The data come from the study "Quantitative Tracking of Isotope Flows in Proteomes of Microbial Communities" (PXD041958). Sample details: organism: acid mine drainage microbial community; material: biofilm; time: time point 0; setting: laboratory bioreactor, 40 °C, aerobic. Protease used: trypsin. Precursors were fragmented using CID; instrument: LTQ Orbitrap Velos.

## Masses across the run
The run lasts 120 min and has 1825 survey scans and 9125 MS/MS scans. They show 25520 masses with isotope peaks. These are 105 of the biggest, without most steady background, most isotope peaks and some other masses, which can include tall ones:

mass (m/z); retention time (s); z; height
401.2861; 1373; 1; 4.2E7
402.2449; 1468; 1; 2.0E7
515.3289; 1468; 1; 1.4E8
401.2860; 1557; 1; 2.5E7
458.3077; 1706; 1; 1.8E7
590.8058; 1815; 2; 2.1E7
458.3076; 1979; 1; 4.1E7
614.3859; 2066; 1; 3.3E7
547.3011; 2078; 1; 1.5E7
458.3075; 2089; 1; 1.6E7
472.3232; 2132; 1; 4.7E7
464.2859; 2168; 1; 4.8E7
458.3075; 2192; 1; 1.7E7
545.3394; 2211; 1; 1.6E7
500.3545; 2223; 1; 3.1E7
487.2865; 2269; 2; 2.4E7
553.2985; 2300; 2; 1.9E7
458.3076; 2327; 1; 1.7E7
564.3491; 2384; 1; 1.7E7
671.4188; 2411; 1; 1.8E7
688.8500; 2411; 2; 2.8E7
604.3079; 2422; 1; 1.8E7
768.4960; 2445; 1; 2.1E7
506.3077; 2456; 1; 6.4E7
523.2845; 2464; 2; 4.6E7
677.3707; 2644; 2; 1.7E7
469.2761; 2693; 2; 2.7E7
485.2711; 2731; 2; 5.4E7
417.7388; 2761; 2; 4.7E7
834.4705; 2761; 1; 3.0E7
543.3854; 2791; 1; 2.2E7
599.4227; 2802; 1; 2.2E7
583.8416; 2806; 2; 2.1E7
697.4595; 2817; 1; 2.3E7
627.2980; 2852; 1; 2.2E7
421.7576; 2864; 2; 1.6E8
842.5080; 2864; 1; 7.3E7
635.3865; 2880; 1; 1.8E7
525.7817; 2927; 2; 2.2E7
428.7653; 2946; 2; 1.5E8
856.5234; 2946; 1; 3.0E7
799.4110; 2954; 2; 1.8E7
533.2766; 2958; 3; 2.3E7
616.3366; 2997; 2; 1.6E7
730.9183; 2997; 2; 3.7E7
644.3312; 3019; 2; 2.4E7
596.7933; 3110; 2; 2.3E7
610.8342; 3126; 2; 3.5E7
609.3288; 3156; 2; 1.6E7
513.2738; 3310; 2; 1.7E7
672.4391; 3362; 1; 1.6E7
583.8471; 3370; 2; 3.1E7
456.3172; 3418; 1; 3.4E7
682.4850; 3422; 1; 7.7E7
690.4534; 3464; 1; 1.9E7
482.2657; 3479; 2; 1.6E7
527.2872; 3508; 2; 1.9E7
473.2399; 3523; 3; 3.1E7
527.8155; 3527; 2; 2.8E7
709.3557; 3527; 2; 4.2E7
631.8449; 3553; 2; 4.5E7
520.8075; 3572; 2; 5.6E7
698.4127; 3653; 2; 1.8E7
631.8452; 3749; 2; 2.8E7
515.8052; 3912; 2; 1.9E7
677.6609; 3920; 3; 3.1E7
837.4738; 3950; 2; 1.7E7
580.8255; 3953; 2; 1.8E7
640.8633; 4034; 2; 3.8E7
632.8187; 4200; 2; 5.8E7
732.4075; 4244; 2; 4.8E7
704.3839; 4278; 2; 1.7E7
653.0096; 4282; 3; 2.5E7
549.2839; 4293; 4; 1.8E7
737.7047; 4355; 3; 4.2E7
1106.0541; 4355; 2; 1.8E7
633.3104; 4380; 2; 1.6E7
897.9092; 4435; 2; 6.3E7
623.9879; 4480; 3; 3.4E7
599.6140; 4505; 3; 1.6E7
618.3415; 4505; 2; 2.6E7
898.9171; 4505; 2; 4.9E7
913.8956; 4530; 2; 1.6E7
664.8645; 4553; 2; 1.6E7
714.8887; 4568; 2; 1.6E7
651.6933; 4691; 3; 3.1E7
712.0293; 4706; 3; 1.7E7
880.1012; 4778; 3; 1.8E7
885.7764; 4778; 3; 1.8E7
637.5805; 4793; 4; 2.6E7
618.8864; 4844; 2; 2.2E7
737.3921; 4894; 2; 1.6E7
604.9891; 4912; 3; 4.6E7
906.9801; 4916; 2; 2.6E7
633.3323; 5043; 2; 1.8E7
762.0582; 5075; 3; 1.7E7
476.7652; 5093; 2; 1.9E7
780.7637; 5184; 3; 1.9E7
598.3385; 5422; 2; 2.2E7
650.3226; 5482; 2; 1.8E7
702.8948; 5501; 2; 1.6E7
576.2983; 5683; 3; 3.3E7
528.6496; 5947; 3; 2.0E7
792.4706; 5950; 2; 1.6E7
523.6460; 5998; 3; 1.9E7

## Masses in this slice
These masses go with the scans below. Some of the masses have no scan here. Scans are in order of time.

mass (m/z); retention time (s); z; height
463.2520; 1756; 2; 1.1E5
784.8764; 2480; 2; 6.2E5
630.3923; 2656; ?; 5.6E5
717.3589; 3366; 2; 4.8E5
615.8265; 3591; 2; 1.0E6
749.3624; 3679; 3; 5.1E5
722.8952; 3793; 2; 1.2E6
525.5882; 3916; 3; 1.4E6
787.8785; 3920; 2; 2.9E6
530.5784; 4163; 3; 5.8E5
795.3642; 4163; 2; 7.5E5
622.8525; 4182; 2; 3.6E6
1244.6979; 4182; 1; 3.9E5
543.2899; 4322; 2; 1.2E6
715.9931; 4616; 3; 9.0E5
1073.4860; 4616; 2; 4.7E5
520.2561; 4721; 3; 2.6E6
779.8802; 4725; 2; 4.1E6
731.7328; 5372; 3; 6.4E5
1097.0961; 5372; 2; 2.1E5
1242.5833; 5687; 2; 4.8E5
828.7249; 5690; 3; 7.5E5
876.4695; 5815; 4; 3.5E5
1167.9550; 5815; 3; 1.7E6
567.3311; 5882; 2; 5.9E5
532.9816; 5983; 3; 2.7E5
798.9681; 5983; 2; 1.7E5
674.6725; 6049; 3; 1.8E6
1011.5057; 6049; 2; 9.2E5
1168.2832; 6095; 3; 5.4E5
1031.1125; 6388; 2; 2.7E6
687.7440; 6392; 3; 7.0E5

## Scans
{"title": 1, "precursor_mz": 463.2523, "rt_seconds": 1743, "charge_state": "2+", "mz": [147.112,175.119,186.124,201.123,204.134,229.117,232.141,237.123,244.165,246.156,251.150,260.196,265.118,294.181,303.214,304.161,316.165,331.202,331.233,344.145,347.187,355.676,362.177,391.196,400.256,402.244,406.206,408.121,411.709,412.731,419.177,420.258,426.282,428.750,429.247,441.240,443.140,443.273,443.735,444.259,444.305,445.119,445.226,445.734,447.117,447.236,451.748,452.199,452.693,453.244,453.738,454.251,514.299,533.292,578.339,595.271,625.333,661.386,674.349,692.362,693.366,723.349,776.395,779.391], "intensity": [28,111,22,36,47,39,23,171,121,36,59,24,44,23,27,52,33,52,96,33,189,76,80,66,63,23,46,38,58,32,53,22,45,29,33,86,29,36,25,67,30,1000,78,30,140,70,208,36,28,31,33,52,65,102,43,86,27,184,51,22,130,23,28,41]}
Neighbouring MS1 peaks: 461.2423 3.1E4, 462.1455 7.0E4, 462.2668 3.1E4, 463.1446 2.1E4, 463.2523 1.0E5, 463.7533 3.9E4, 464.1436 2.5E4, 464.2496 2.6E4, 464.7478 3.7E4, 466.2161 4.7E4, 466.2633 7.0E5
Suggested sequence: TYKSDLAK (fair, 65%)
Fragment assignments:
  147.112 y1
  201.123 y2-NH3
  237.123 a2
  265.118 b2
  331.233 y3
  412.731 y7++
  454.251 p-H2O++
  533.292 y5
  595.271 b5
  661.386 y6
  779.391 b7

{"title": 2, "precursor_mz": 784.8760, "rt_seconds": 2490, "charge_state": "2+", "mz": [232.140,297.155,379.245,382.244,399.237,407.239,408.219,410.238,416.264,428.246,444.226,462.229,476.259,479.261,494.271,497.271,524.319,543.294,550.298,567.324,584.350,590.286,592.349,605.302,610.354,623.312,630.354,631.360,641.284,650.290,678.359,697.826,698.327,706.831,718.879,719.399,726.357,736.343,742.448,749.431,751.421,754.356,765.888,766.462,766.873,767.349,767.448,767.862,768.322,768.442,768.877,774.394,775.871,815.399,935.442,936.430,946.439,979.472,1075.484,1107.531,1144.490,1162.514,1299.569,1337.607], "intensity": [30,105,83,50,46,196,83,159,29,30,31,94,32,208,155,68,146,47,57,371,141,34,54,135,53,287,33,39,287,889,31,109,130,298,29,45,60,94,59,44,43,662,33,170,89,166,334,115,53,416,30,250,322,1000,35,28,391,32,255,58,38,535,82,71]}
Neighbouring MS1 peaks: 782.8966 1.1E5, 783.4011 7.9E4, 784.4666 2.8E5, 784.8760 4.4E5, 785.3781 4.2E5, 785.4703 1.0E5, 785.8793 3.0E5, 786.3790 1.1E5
Suggested sequence: GVIHSEMPQQTEGR (firm, 99%)
Fragment assignments:
  232.140 y2
  379.245 a4
  407.239 b4
  462.229 y4
  476.259 b5-H2O
  494.271 b5
  590.286 y5
  605.302 b6-H2O
  623.312 b6
  641.284 y11-H2O++
  650.290 y11++
  697.826 b13++
  698.327 b13++ isotope
  706.831 y12++
  726.357 a7
  736.343 b7-H2O
  754.356 b7
  775.871 p-H2O++
  815.399 y7
  946.439 y8
  979.472 b9
  1075.484 y9
  1107.531 b10
  1162.514 y10
  1299.569 y11
  1337.607 b12

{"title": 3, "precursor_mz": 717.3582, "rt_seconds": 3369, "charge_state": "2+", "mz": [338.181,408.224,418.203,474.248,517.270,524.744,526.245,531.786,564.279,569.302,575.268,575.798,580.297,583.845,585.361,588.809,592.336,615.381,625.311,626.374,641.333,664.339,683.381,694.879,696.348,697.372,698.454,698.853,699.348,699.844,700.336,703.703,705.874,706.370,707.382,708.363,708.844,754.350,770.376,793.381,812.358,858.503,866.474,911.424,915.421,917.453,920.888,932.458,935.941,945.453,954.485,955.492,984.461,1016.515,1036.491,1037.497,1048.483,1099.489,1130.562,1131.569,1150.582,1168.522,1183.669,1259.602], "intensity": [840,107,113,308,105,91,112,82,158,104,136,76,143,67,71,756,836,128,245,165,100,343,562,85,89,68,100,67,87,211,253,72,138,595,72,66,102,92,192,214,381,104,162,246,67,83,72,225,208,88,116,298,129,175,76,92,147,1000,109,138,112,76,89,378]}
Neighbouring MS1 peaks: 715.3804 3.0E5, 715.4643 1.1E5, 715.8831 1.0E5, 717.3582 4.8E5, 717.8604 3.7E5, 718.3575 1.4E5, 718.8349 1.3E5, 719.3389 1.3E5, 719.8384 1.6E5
Suggested sequence: AGQ(+0.98)NIREFVNER (firm, 98%)
Fragment assignments:
  418.203 y3
  517.270 y4
  531.786 y8++
  580.297 y9-NH3++
  588.809 y9++
  641.333 b6
  664.339 y5
  708.844 p-NH3++
  770.376 b7
  793.381 y6
  917.453 b8
  932.458 y7-NH3
  1016.515 b9
  1130.562 b10
  1131.569 b10 isotope
  1259.602 b11

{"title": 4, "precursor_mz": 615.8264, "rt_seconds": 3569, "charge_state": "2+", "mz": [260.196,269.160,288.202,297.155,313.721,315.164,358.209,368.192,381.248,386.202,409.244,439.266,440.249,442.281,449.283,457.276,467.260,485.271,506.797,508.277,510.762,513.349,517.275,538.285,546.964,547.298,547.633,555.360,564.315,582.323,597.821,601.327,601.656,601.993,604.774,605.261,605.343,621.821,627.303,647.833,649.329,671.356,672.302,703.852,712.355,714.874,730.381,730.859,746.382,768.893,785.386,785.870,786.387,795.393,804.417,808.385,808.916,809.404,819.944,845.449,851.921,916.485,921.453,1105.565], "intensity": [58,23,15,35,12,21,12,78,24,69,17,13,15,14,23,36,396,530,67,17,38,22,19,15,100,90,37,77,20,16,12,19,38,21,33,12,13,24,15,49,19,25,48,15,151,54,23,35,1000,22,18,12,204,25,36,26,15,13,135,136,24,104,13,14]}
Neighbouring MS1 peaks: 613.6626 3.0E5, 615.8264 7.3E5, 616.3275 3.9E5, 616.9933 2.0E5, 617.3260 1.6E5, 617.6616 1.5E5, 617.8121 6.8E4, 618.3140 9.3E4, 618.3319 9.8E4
Suggested sequence: GGTVAVPGPFGSGK (good, 90%)
Fragment assignments:
  297.155 b4-H2O
  315.164 b4
  358.209 a5
  368.192 b5-H2O
  386.202 b5
  457.276 a6
  467.260 b6-H2O
  485.271 b6
  508.277 y11++
  564.315 b7-H2O
  582.323 b7
  649.329 y7
  746.382 y8
  845.449 y9
  916.485 y10

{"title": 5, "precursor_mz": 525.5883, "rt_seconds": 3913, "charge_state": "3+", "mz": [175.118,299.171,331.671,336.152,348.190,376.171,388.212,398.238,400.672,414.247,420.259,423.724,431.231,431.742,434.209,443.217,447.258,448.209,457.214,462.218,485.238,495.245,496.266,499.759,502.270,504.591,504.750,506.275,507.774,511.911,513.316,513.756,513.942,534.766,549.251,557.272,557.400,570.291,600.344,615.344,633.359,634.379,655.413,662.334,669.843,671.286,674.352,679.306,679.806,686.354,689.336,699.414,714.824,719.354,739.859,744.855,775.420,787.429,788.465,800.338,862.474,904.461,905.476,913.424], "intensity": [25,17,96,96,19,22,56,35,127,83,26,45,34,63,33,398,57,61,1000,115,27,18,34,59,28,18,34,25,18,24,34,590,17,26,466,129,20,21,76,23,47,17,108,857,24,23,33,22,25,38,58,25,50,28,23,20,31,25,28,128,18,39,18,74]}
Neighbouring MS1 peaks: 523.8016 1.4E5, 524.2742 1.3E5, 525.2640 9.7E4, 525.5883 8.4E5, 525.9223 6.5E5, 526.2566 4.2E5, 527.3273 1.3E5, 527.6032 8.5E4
Suggested sequence: RYGFM(+15.99)EIISDEAK (firm, 99%)
Fragment assignments:
  331.671 y6++
  336.152 b5++
  388.212 y7++
  400.672 b6++
  448.209 b7-H2O++
  457.214 b7++
  462.218 y4
  504.750 b8-H2O++
  513.756 b8++
  549.251 y5
  557.272 b9++
  662.334 y6
  679.306 b11++
  679.806 b11++ isotope
  714.824 b12++
  775.420 y7
  800.338 b6
  904.461 y8
  913.424 b7

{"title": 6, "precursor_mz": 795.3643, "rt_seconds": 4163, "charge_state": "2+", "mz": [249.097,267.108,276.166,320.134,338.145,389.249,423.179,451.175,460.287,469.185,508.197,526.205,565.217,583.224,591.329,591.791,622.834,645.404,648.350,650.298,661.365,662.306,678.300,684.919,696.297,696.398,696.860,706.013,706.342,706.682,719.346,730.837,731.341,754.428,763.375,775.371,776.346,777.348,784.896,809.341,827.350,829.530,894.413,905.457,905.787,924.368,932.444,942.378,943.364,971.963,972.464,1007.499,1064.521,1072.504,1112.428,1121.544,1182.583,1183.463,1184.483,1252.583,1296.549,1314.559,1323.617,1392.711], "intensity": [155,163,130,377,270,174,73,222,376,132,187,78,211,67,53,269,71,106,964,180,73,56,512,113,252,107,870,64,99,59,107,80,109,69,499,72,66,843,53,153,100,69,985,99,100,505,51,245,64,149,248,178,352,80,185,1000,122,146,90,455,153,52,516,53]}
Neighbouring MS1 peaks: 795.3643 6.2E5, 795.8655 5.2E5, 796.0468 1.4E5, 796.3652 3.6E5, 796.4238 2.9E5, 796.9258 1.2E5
Suggested sequence: EHAMGGIMN(+0.98)GMALTR (firm, 99%)
Fragment assignments:
  249.097 b2-H2O
  267.108 b2
  276.166 y2
  320.134 b3-H2O
  338.145 b3
  389.249 y3
  451.175 b4-H2O
  460.287 y4
  469.185 b4
  508.197 b5-H2O
  526.205 b5
  565.217 b6-H2O
  583.224 b6
  591.329 y5
  648.350 y6
  678.300 b7-H2O
  730.837 y14++
  731.341 y14++ isotope
  763.375 y7
  809.341 b8-H2O
  827.350 b8
  894.413 y8
  924.368 b9-H2O
  942.378 b9
  1007.499 y9
  1064.521 y10
  1112.428 b11-H2O
  1121.544 y11
  1183.463 b12-H2O
  1252.583 y12
  1296.549 b13-H2O
  1314.559 b13
  1323.617 y13

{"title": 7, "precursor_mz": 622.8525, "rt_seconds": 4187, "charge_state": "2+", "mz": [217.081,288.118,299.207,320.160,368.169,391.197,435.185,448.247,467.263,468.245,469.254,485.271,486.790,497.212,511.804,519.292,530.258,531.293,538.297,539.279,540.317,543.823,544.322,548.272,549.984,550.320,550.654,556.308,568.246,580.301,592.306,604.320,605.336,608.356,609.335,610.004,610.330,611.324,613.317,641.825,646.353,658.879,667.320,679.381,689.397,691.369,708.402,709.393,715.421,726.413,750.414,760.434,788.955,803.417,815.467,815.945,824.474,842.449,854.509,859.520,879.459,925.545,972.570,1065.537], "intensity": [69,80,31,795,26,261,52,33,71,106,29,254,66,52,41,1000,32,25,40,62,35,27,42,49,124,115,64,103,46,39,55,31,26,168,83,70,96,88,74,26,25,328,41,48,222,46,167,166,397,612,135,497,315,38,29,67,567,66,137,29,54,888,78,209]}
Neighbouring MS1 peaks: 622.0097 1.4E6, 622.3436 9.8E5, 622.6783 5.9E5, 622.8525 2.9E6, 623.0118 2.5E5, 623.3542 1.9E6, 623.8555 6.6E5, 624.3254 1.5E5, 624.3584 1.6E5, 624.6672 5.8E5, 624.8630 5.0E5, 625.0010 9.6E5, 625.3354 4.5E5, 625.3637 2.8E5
Suggested sequence: GTLNVAAVKAPGF (firm, 99%)
Fragment assignments:
  299.207 internal AVK
  320.160 y3
  391.197 y4
  467.263 b5-H2O
  468.245 b5-NH3
  485.271 b5
  511.804 b11++
  519.292 y5
  538.297 b6-H2O
  539.279 b6-NH3
  540.317 b12++
  543.823 y11++
  556.308 b6
  609.335 b7-H2O
  689.397 y7
  708.402 b8-H2O
  709.393 b8-NH3
  726.413 b8
  760.434 y8
  854.509 b9
  925.545 b10

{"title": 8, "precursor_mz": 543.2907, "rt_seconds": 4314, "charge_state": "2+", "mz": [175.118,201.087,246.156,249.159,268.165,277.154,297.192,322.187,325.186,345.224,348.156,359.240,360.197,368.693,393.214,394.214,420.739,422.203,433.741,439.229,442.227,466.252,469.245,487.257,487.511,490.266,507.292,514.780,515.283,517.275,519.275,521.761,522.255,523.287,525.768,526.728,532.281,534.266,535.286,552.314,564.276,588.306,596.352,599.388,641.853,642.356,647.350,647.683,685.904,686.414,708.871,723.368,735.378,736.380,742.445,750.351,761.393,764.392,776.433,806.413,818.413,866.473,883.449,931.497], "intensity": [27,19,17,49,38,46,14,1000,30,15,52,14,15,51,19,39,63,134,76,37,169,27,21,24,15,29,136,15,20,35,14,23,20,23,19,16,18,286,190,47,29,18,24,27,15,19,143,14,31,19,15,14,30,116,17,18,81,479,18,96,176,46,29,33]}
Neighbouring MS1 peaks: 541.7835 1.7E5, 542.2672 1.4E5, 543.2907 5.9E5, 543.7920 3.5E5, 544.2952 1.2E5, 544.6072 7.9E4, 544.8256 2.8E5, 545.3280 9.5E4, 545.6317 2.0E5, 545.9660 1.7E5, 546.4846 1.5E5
Suggested sequence: GPLGNIPDFR (firm, 99%)
Fragment assignments:
  175.118 y1
  268.165 b3
  297.192 a4
  322.187 y2
  325.186 b4
  422.203 b5-NH3
  439.229 b5
  466.252 y8++
  514.780 y9++
  515.283 y9++ isotope
  534.266 y4
  535.286 b6-NH3
  552.314 b6
  647.350 y5
  761.393 y6
  764.392 b8
  818.413 y7
  931.497 y8

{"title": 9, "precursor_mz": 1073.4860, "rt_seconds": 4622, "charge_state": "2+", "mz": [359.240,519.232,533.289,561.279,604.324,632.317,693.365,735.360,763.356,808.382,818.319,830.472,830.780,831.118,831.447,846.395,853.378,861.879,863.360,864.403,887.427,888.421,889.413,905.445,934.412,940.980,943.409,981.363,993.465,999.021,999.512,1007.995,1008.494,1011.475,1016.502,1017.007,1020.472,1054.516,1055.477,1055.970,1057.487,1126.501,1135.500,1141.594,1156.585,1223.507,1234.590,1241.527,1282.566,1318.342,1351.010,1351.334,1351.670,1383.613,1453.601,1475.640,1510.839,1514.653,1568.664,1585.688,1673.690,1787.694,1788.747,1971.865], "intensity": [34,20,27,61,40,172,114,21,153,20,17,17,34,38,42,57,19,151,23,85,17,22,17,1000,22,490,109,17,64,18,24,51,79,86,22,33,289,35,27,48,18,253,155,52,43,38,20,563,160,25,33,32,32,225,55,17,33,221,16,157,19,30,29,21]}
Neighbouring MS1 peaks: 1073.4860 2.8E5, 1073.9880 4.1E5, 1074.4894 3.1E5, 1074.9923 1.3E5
Suggested sequence: IFYHAMTFDDPN(+0.98)GYNALR (firm, 98%)
Fragment assignments:
  359.240 y3
  519.232 internal FYHA
  533.289 a4
  561.279 b4
  604.324 a5
  632.317 b5
  693.365 y6
  735.360 a6
  763.356 b6
  846.395 b7-H2O
  861.879 y15++
  864.403 b7
  888.421 y8-NH3
  905.445 y8
  934.412 y16-H2O++
  943.409 y16++
  993.465 b8-H2O
  1011.475 b8
  1020.472 y9
  1126.501 b9
  1135.500 y10
  1223.507 b10-H2O
  1241.527 b10
  1282.566 y11
  1383.613 y12
  1453.601 b12
  1514.653 y13
  1568.664 y14-NH3
  1585.688 y14
  1673.690 b14
  1971.865 b17

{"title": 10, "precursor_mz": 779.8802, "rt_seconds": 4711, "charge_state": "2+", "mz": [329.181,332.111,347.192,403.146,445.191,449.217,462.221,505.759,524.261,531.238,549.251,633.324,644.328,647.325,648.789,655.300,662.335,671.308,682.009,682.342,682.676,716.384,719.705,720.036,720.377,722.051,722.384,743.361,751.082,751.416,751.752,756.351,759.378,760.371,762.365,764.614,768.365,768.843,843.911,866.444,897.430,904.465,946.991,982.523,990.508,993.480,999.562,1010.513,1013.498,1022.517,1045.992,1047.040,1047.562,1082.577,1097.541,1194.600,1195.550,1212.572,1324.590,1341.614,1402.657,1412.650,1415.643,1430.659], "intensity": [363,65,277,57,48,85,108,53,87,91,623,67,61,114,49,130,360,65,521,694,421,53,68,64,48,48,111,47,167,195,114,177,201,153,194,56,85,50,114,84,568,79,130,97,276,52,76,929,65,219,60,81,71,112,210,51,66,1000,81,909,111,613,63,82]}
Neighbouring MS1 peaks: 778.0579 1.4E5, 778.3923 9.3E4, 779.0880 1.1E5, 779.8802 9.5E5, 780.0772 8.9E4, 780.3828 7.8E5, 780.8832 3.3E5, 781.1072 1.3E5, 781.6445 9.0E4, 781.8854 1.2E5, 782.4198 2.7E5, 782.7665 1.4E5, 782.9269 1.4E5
Relative to scan 5, the neutral mass is about 16.00 Da lighter. Shared peaks include scan 5's y4, y5, y6 and y8. Shifted by that mass, divided by the ion's charge: that scan's b7 to 897.430, b7++ to 449.217, b8++ to 505.759, b11++ to 671.308.
Suggested sequence: RYGFMEIISDEAK (firm, 99%)
Fragment assignments:
  329.181 y3-H2O
  332.111 internal SDE
  347.192 y3
  403.146 internal SDEA
  445.191 y4-NH3
  449.217 b7++
  462.221 y4
  505.759 b8++
  524.261 b4
  531.238 y5-H2O
  549.251 y5
  644.328 y6-H2O
  655.300 b5
  662.335 y6
  671.308 b11++
  897.430 b7
  904.465 y8
  982.523 a8
  993.480 b8-NH3
  1010.513 b8
  1097.541 b9
  1195.550 b10-NH3
  1212.572 b10
  1324.590 b11-NH3
  1341.614 b11
  1402.657 y12
  1412.650 b12

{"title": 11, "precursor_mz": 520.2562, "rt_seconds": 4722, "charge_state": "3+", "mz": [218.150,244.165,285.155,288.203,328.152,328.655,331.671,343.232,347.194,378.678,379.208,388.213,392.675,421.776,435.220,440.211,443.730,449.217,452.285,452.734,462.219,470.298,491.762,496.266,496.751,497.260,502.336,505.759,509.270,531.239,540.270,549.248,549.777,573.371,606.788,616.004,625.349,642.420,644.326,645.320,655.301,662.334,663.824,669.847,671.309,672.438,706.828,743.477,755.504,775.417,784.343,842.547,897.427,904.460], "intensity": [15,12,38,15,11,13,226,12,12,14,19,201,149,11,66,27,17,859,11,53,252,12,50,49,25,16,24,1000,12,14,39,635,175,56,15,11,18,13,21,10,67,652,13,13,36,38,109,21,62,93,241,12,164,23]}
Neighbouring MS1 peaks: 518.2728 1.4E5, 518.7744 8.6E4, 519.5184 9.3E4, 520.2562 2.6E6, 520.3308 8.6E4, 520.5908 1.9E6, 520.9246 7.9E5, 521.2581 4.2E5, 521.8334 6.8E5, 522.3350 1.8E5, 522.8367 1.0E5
The same neutral mass as scan 10, at another charge and at about the same time. Shared peaks include that scan's b7++, b8++, b11++, y3, y4, y5, y6 and y8.
Suggested sequence: RYGFMEIISDEAK (firm, 99%)
Fragment assignments:
  218.150 y2
  328.152 b5++
  331.671 y6++
  347.194 y3
  379.208 y7-H2O++
  388.213 y7++
  392.675 b6++
  440.211 b7-H2O++
  443.730 y8-H2O++
  449.217 b7++
  452.734 y8++
  462.219 y4
  496.751 b8-H2O++
  505.759 b8++
  531.239 y5-H2O
  540.270 b9-H2O++
  549.248 y5
  606.788 b10++
  644.326 y6-H2O
  655.301 b5
  662.334 y6
  671.309 b11++
  706.828 b12++
  775.417 y7
  784.343 b6
  897.427 b7
  904.460 y8

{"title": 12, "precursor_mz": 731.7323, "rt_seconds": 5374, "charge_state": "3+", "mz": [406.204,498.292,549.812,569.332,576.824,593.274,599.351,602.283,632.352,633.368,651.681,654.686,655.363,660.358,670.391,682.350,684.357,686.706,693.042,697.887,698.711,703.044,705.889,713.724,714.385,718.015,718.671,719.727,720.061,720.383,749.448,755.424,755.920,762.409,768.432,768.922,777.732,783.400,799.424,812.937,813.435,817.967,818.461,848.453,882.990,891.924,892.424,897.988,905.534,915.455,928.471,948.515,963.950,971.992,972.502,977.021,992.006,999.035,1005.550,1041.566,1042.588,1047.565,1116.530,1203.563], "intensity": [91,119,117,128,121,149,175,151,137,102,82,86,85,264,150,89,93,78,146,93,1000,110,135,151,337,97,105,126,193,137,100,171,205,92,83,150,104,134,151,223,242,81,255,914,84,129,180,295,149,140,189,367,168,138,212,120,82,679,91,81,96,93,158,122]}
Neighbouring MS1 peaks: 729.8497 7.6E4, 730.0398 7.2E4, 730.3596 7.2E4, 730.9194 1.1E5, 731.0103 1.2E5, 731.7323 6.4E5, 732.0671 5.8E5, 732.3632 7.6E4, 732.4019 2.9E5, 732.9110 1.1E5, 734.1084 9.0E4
Suggested sequence: VPTTVADVNRVLEEAANGPLK (firm, 99%)
Fragment assignments:
  498.292 b5
  569.332 b6
  576.824 b11++
  599.351 y6
  633.368 b12++
  670.391 y7
  684.357 b7
  697.887 b13++
  698.711 y20+++
  705.889 y13++
  755.424 y14++
  755.920 y14++ isotope
  762.409 b14++
  799.424 y8
  812.937 y15++
  813.435 y15++ isotope
  848.453 y16++
  897.988 y17++
  928.471 y9
  948.515 y18++
  999.035 y19++
  1041.566 y10
  1047.565 y20++

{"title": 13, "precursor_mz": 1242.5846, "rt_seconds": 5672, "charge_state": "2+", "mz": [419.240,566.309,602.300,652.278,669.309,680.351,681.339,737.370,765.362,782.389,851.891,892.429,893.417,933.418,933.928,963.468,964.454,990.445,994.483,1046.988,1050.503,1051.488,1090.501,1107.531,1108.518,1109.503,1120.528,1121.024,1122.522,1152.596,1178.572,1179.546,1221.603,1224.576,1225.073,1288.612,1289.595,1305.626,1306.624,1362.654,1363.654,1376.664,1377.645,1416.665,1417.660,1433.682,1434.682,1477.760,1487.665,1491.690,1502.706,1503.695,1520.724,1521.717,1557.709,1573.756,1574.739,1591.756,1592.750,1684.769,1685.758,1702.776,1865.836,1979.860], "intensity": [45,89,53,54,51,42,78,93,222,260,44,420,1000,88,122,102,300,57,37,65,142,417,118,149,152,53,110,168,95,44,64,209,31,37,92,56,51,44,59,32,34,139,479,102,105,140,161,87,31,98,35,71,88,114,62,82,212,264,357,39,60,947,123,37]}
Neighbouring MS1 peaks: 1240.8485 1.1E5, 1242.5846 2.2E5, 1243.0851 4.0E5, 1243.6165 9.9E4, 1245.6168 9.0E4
Suggested sequence: IMFLNYPNNPTGASAPDDFFPR (firm, 99%)
Fragment assignments:
  419.240 y3
  566.309 y4
  602.300 b5-NH3
  681.339 y5
  765.362 b6-NH3
  782.389 b6
  851.891 y16++
  893.417 y7
  933.418 y17++
  933.928 y17++ isotope
  964.454 y8
  990.445 y18++
  1046.988 y19++
  1051.488 y9
  1090.501 b9-NH3
  1107.531 b9
  1120.528 y20++
  1121.024 y20++ isotope
  1122.522 y10
  1179.546 y11
  1288.612 b11-NH3
  1305.626 b11
  1306.624 b11 isotope
  1362.654 b12
  1363.654 b12 isotope
  1377.645 y13
  1416.665 b13-NH3
  1417.660 b13-NH3 isotope
  1433.682 b13
  1434.682 b13 isotope
  1491.690 y14
  1502.706 b14-H2O
  1503.695 b14-NH3
  1520.724 b14
  1521.717 b14 isotope
  1573.756 b15-H2O
  1574.739 b15-NH3
  1591.756 b15
  1592.750 b15 isotope
  1684.769 y16-H2O
  1685.758 y16-NH3
  1702.776 y16
  1865.836 y17
  1979.860 y18

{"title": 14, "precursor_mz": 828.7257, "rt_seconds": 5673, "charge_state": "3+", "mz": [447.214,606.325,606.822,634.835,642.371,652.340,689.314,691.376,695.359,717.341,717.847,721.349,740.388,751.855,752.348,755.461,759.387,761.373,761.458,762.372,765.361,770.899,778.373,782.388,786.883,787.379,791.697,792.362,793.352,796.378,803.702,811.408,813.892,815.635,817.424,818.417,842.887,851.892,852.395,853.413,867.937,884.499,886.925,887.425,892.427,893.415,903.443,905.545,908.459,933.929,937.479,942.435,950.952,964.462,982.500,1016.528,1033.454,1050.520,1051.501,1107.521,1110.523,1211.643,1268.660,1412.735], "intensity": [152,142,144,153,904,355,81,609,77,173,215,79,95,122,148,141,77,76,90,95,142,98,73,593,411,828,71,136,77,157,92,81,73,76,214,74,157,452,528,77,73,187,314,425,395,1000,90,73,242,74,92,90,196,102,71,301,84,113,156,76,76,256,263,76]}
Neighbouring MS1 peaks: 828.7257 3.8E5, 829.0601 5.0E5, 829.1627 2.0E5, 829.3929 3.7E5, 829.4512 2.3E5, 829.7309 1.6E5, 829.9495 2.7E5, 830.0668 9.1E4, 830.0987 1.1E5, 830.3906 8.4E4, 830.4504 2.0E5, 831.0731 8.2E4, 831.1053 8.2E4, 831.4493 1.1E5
Same neutral mass as scan 13, in a different charge state and at about the same time. Shared peaks include that scan's b6, b9, y7, y8, y9 and y16++.
Suggested sequence: IMFLNYPNNPTGASAPDDFFPR (good, 90%)
Fragment assignments:
  447.214 y7++
  689.314 y13++
  765.361 b6-NH3
  782.388 b6
  796.378 y6
  842.887 y16-H2O++
  851.892 y16++
  852.395 y16++ isotope
  893.415 y7
  964.462 y8
  1033.454 y9-H2O
  1051.501 y9
  1107.521 b9

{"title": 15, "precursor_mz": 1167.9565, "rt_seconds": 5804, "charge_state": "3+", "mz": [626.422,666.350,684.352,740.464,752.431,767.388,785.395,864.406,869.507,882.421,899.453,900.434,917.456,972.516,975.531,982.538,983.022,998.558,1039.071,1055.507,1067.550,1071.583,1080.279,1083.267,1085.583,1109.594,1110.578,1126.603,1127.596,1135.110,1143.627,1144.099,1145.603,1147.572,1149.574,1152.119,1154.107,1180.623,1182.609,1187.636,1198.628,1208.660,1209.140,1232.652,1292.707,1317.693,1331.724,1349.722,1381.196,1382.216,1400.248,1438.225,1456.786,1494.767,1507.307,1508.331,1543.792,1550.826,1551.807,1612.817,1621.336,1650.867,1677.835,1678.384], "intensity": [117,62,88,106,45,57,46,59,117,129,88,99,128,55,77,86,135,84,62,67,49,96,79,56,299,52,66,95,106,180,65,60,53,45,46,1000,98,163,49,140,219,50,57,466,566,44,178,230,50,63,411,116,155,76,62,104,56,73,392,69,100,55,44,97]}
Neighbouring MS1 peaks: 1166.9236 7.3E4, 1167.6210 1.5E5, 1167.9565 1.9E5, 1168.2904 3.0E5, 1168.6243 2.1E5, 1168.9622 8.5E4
Suggested sequence: IGTESTITNPLAPEIKGQVGYVFSEENPLGVIK at M+1 (firm, 99%)
Fragment assignments:
  626.422 y6
  684.352 b7-H2O
  740.464 y7
  767.388 y14-H2O++
  785.395 b8-H2O
  869.507 y8
  899.453 b9-H2O
  900.434 b9-NH3
  917.456 b9
  975.531 b19++
  982.538 y18++
  998.558 y9
  1039.071 y19++
  1085.583 y10
  1109.594 b11-H2O
  1110.578 b11-NH3
  1126.603 b22-NH3++
  1127.596 b11
  1135.110 b22++
  1152.119 y21++
  1180.623 b12-H2O
  1187.636 y22++
  1198.628 b12
  1208.660 b23++
  1232.652 y11
  1292.707 y24++
  1331.724 y12
  1349.722 y25++
  1381.196 b26++
  1400.248 y26++
  1438.225 b27++
  1456.786 y27++
  1494.767 y13
  1507.307 y28++
  1550.826 y29++
  1551.807 y14
  1612.817 b31-NH3++
  1621.336 b31++
  1650.867 y15

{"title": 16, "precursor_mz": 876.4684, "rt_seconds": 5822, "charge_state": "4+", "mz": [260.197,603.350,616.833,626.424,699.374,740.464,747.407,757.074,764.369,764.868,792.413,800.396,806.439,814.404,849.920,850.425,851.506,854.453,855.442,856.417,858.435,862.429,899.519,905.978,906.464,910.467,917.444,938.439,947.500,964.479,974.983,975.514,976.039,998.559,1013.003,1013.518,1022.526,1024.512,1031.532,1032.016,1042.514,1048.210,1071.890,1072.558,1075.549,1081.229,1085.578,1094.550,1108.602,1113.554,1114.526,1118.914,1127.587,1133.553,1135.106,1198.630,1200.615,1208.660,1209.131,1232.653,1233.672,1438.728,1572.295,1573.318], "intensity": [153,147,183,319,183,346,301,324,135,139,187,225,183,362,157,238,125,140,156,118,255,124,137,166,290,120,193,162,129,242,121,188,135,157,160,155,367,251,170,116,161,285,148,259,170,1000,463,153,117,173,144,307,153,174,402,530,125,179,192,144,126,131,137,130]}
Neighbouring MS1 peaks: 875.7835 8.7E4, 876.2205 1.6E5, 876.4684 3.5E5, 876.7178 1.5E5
Suggested sequence: IGTESTITNPLAPEIKGQVGYVFSEENPLGVIK at M+2 (good, 90%)
Fragment assignments:
  260.197 y2
  616.833 y11++
  626.424 y6
  740.464 y7
  851.506 y8-H2O
  917.444 b9
  975.514 b19++
  998.559 y9
  1085.578 y10
  1127.587 b11
  1135.106 b22++
  1198.630 b12
  1208.660 b23++
  1232.653 y11

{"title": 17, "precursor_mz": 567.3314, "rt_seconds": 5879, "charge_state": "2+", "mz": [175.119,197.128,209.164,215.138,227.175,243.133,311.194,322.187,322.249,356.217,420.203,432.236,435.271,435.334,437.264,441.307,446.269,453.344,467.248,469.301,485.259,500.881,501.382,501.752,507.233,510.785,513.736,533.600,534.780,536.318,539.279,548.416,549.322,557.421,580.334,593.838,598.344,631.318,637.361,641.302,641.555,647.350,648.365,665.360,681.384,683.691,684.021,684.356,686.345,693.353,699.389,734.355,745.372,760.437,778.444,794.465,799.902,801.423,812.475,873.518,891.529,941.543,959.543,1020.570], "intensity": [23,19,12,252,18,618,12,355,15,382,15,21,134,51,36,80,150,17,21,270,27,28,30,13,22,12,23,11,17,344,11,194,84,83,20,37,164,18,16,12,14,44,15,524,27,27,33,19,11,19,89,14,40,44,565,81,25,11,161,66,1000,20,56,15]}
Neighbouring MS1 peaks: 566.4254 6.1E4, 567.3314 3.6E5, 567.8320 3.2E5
Suggested sequence: LEILETLFR (firm, 99%)
Fragment assignments:
  175.119 y1
  215.138 a2
  227.175 internal IL
  243.133 b2
  322.187 y2
  356.217 b3
  435.271 y3
  437.264 y7-H2O++
  441.307 a4
  446.269 y7++
  469.301 b4
  485.259 internal EILE
  510.785 y8++
  536.318 y4
  580.334 b5-H2O
  598.344 b5
  647.350 y5-H2O
  665.360 y5
  681.384 b6-H2O
  699.389 b6
  760.437 y6-H2O
  778.444 y6
  794.465 b7-H2O
  812.475 b7
  873.518 y7-H2O
  891.529 y7
  959.543 b8
  1020.570 y8

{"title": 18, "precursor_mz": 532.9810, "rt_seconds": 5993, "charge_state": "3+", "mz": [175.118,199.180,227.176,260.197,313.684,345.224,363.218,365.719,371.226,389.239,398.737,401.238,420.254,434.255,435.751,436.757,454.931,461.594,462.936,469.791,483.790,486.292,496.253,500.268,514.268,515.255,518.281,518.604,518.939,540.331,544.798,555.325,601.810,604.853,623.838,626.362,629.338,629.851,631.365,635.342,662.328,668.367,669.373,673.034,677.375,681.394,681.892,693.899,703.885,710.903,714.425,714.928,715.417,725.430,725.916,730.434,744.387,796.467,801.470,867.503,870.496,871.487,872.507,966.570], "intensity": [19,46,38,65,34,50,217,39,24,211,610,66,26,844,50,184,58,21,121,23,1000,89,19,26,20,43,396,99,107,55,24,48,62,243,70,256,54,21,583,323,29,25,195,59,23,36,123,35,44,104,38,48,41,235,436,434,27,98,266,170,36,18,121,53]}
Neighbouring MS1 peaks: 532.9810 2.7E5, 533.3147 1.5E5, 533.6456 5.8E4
Suggested sequence: RGIDLAVAAVIEELK (firm, 99%)
Fragment assignments:
  260.197 y2
  313.684 b6++
  363.218 b7++
  365.719 y6++
  371.226 y3-H2O
  389.239 y3
  398.737 b8++
  401.238 y7++
  434.255 b9++
  436.757 y8++
  483.790 b10++
  486.292 y9++
  500.268 y4-H2O
  518.281 y4
  540.331 b11++
  555.325 b5
  604.853 b12++
  626.362 b6
  631.365 y5
  669.373 b13++
  725.430 b7
  725.916 b14++
  730.434 y6
  796.467 b8
  801.470 y7
  867.503 b9
  872.507 y8
  966.570 b10

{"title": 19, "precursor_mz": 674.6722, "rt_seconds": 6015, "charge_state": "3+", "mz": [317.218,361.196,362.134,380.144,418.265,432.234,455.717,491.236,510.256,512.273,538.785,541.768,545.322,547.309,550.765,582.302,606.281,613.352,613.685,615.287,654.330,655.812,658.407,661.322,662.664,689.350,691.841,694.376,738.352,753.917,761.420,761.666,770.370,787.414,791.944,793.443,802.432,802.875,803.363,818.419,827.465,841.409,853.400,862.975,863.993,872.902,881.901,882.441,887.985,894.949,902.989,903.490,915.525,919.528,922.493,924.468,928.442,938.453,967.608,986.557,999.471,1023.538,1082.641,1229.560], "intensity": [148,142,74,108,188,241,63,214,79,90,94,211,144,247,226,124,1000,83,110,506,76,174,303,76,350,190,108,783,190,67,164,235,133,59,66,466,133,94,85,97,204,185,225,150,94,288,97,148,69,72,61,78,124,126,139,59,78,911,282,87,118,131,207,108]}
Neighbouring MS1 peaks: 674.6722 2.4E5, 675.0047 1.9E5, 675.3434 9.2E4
Suggested sequence: PPGFEELASATEVFETGIK (firm, 99%)
Fragment assignments:
  317.218 y3
  418.265 y4
  512.273 y9++
  538.785 y10-H2O++
  547.309 y5
  582.302 y11-H2O++
  694.376 y6
  770.370 b7
  793.443 y7
  841.409 b8
  922.493 y8
  928.442 b9
  999.471 b10
  1023.538 y9
  1229.560 b12

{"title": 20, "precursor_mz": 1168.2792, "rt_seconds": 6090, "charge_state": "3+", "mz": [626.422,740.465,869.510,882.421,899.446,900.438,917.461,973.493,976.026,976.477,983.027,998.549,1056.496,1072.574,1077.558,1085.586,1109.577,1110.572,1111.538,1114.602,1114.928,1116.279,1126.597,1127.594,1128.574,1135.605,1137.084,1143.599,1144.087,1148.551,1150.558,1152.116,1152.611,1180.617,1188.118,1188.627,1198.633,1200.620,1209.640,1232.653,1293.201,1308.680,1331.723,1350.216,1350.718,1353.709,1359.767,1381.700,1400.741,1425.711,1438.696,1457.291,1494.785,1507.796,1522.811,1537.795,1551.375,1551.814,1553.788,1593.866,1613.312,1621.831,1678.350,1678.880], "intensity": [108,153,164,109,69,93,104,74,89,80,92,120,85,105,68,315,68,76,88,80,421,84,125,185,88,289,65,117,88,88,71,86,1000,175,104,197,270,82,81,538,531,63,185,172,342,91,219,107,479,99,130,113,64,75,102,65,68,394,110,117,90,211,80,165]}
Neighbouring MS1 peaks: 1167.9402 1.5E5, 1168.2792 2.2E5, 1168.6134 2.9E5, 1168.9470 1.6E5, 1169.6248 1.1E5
Suggested sequence: IGTESTITNPLAPEIKGQ(+0.98)VGYVFSEENPLGVIK at M+1 (good, 90%)
Fragment assignments:
  626.422 y6
  740.465 y7
  869.510 y8
  899.446 b9-H2O
  900.438 b9-NH3
  917.461 b9
  976.026 b19++
  983.027 y18++
  998.549 y9
  1077.558 b21-NH3++
  1085.586 y10
  1109.577 b11-H2O
  1110.572 b11-NH3
  1126.597 b22-H2O++
  1127.594 b11
  1135.605 b22++
  1143.599 y21-H2O++
  1144.087 y21-NH3++
  1152.611 y21++
  1180.617 b12-H2O
  1188.118 y22++
  1188.627 y22++ isotope
  1198.633 b12
  1200.620 b23-NH3++
  1232.653 y11
  1293.201 y24++
  1308.680 b25-NH3++
  1331.723 y12
  1350.216 y25++
  1350.718 y25++ isotope
  1381.700 b26++
  1400.741 y26++
  1438.696 b27++
  1457.291 y27++
  1494.785 y13
  1507.796 y28++
  1537.795 b15
  1551.814 y14
  1613.312 b31-NH3++
  1621.831 b31++
  1678.350 b32++

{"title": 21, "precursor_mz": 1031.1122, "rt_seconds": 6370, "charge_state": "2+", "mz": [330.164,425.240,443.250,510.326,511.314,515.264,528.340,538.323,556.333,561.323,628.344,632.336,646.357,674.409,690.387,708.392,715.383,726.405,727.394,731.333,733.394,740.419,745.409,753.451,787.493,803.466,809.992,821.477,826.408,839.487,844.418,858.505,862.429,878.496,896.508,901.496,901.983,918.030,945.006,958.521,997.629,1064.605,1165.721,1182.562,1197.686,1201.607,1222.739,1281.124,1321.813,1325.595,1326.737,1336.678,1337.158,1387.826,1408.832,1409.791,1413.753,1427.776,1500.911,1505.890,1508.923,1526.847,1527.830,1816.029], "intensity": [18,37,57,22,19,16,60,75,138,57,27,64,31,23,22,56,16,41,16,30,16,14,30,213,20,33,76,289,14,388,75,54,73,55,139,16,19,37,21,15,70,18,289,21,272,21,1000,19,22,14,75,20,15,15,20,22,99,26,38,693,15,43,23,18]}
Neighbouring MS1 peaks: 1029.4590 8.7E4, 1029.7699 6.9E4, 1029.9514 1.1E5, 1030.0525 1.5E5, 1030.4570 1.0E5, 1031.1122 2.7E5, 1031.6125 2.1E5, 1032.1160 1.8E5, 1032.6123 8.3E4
Suggested sequence: LLSELPSVGPAPLLLSLDVK (firm, 99%)
Fragment assignments:
  330.164 internal LSE
  425.240 b4-H2O
  443.250 b4
  528.340 a5
  538.323 b5-H2O
  556.333 b5
  561.323 y5
  674.409 y6
  740.419 b7
  753.451 y15++
  787.493 y7
  809.992 y16++
  821.477 b8-H2O
  839.487 b8
  878.496 b9-H2O
  896.508 b9
  918.030 y18++
  997.629 y9
  1064.605 b11
  1165.721 y11
  1222.739 y12
  1321.813 y13
  1387.826 b14
  1408.832 y14
  1500.911 b15
  1505.890 y15
  1816.029 b18

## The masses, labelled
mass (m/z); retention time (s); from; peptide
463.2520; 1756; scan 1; TYKSDLAK (uncertain)
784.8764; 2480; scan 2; GVIHSEMPQQTEGR
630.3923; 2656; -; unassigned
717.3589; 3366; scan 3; AGQ(+0.98)NIREFVNER
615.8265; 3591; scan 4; GGTVAVPGPFGSGK
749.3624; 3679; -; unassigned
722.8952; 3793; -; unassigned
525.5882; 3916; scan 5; RYGFM(+15.99)EIISDEAK
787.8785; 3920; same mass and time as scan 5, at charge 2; RYGFM(+15.99)EIISDEAK
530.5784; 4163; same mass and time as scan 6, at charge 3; EHAMGGIMN(+0.98)GMALTR
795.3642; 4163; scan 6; EHAMGGIMN(+0.98)GMALTR
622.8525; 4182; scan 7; GTLNVAAVKAPGF
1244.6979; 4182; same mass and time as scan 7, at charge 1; GTLNVAAVKAPGF
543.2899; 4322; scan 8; GPLGNIPDFR
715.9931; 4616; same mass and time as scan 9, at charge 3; IFYHAMTFDDPN(+0.98)GYNALR
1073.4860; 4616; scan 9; IFYHAMTFDDPN(+0.98)GYNALR
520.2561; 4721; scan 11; RYGFMEIISDEAK
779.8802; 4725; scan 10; RYGFMEIISDEAK
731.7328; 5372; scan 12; VPTTVADVNRVLEEAANGPLK
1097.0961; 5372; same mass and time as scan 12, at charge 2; VPTTVADVNRVLEEAANGPLK
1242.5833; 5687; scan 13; IMFLNYPNNPTGASAPDDFFPR
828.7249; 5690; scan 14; IMFLNYPNNPTGASAPDDFFPR
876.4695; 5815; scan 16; IGTESTITNPLAPEIKGQVGYVFSEENPLGVIK at M+2
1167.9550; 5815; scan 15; IGTESTITNPLAPEIKGQVGYVFSEENPLGVIK at M+1
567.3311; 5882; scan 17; LEILETLFR
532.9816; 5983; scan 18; RGIDLAVAAVIEELK
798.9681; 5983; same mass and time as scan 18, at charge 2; RGIDLAVAAVIEELK
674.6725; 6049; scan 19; PPGFEELASATEVFETGIK
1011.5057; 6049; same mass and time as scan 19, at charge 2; PPGFEELASATEVFETGIK
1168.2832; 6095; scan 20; IGTESTITNPLAPEIKGQ(+0.98)VGYVFSEENPLGVIK at M+1
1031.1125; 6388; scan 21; LLSELPSVGPAPLLLSLDVK
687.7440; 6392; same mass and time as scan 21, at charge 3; LLSELPSVGPAPLLLSLDVK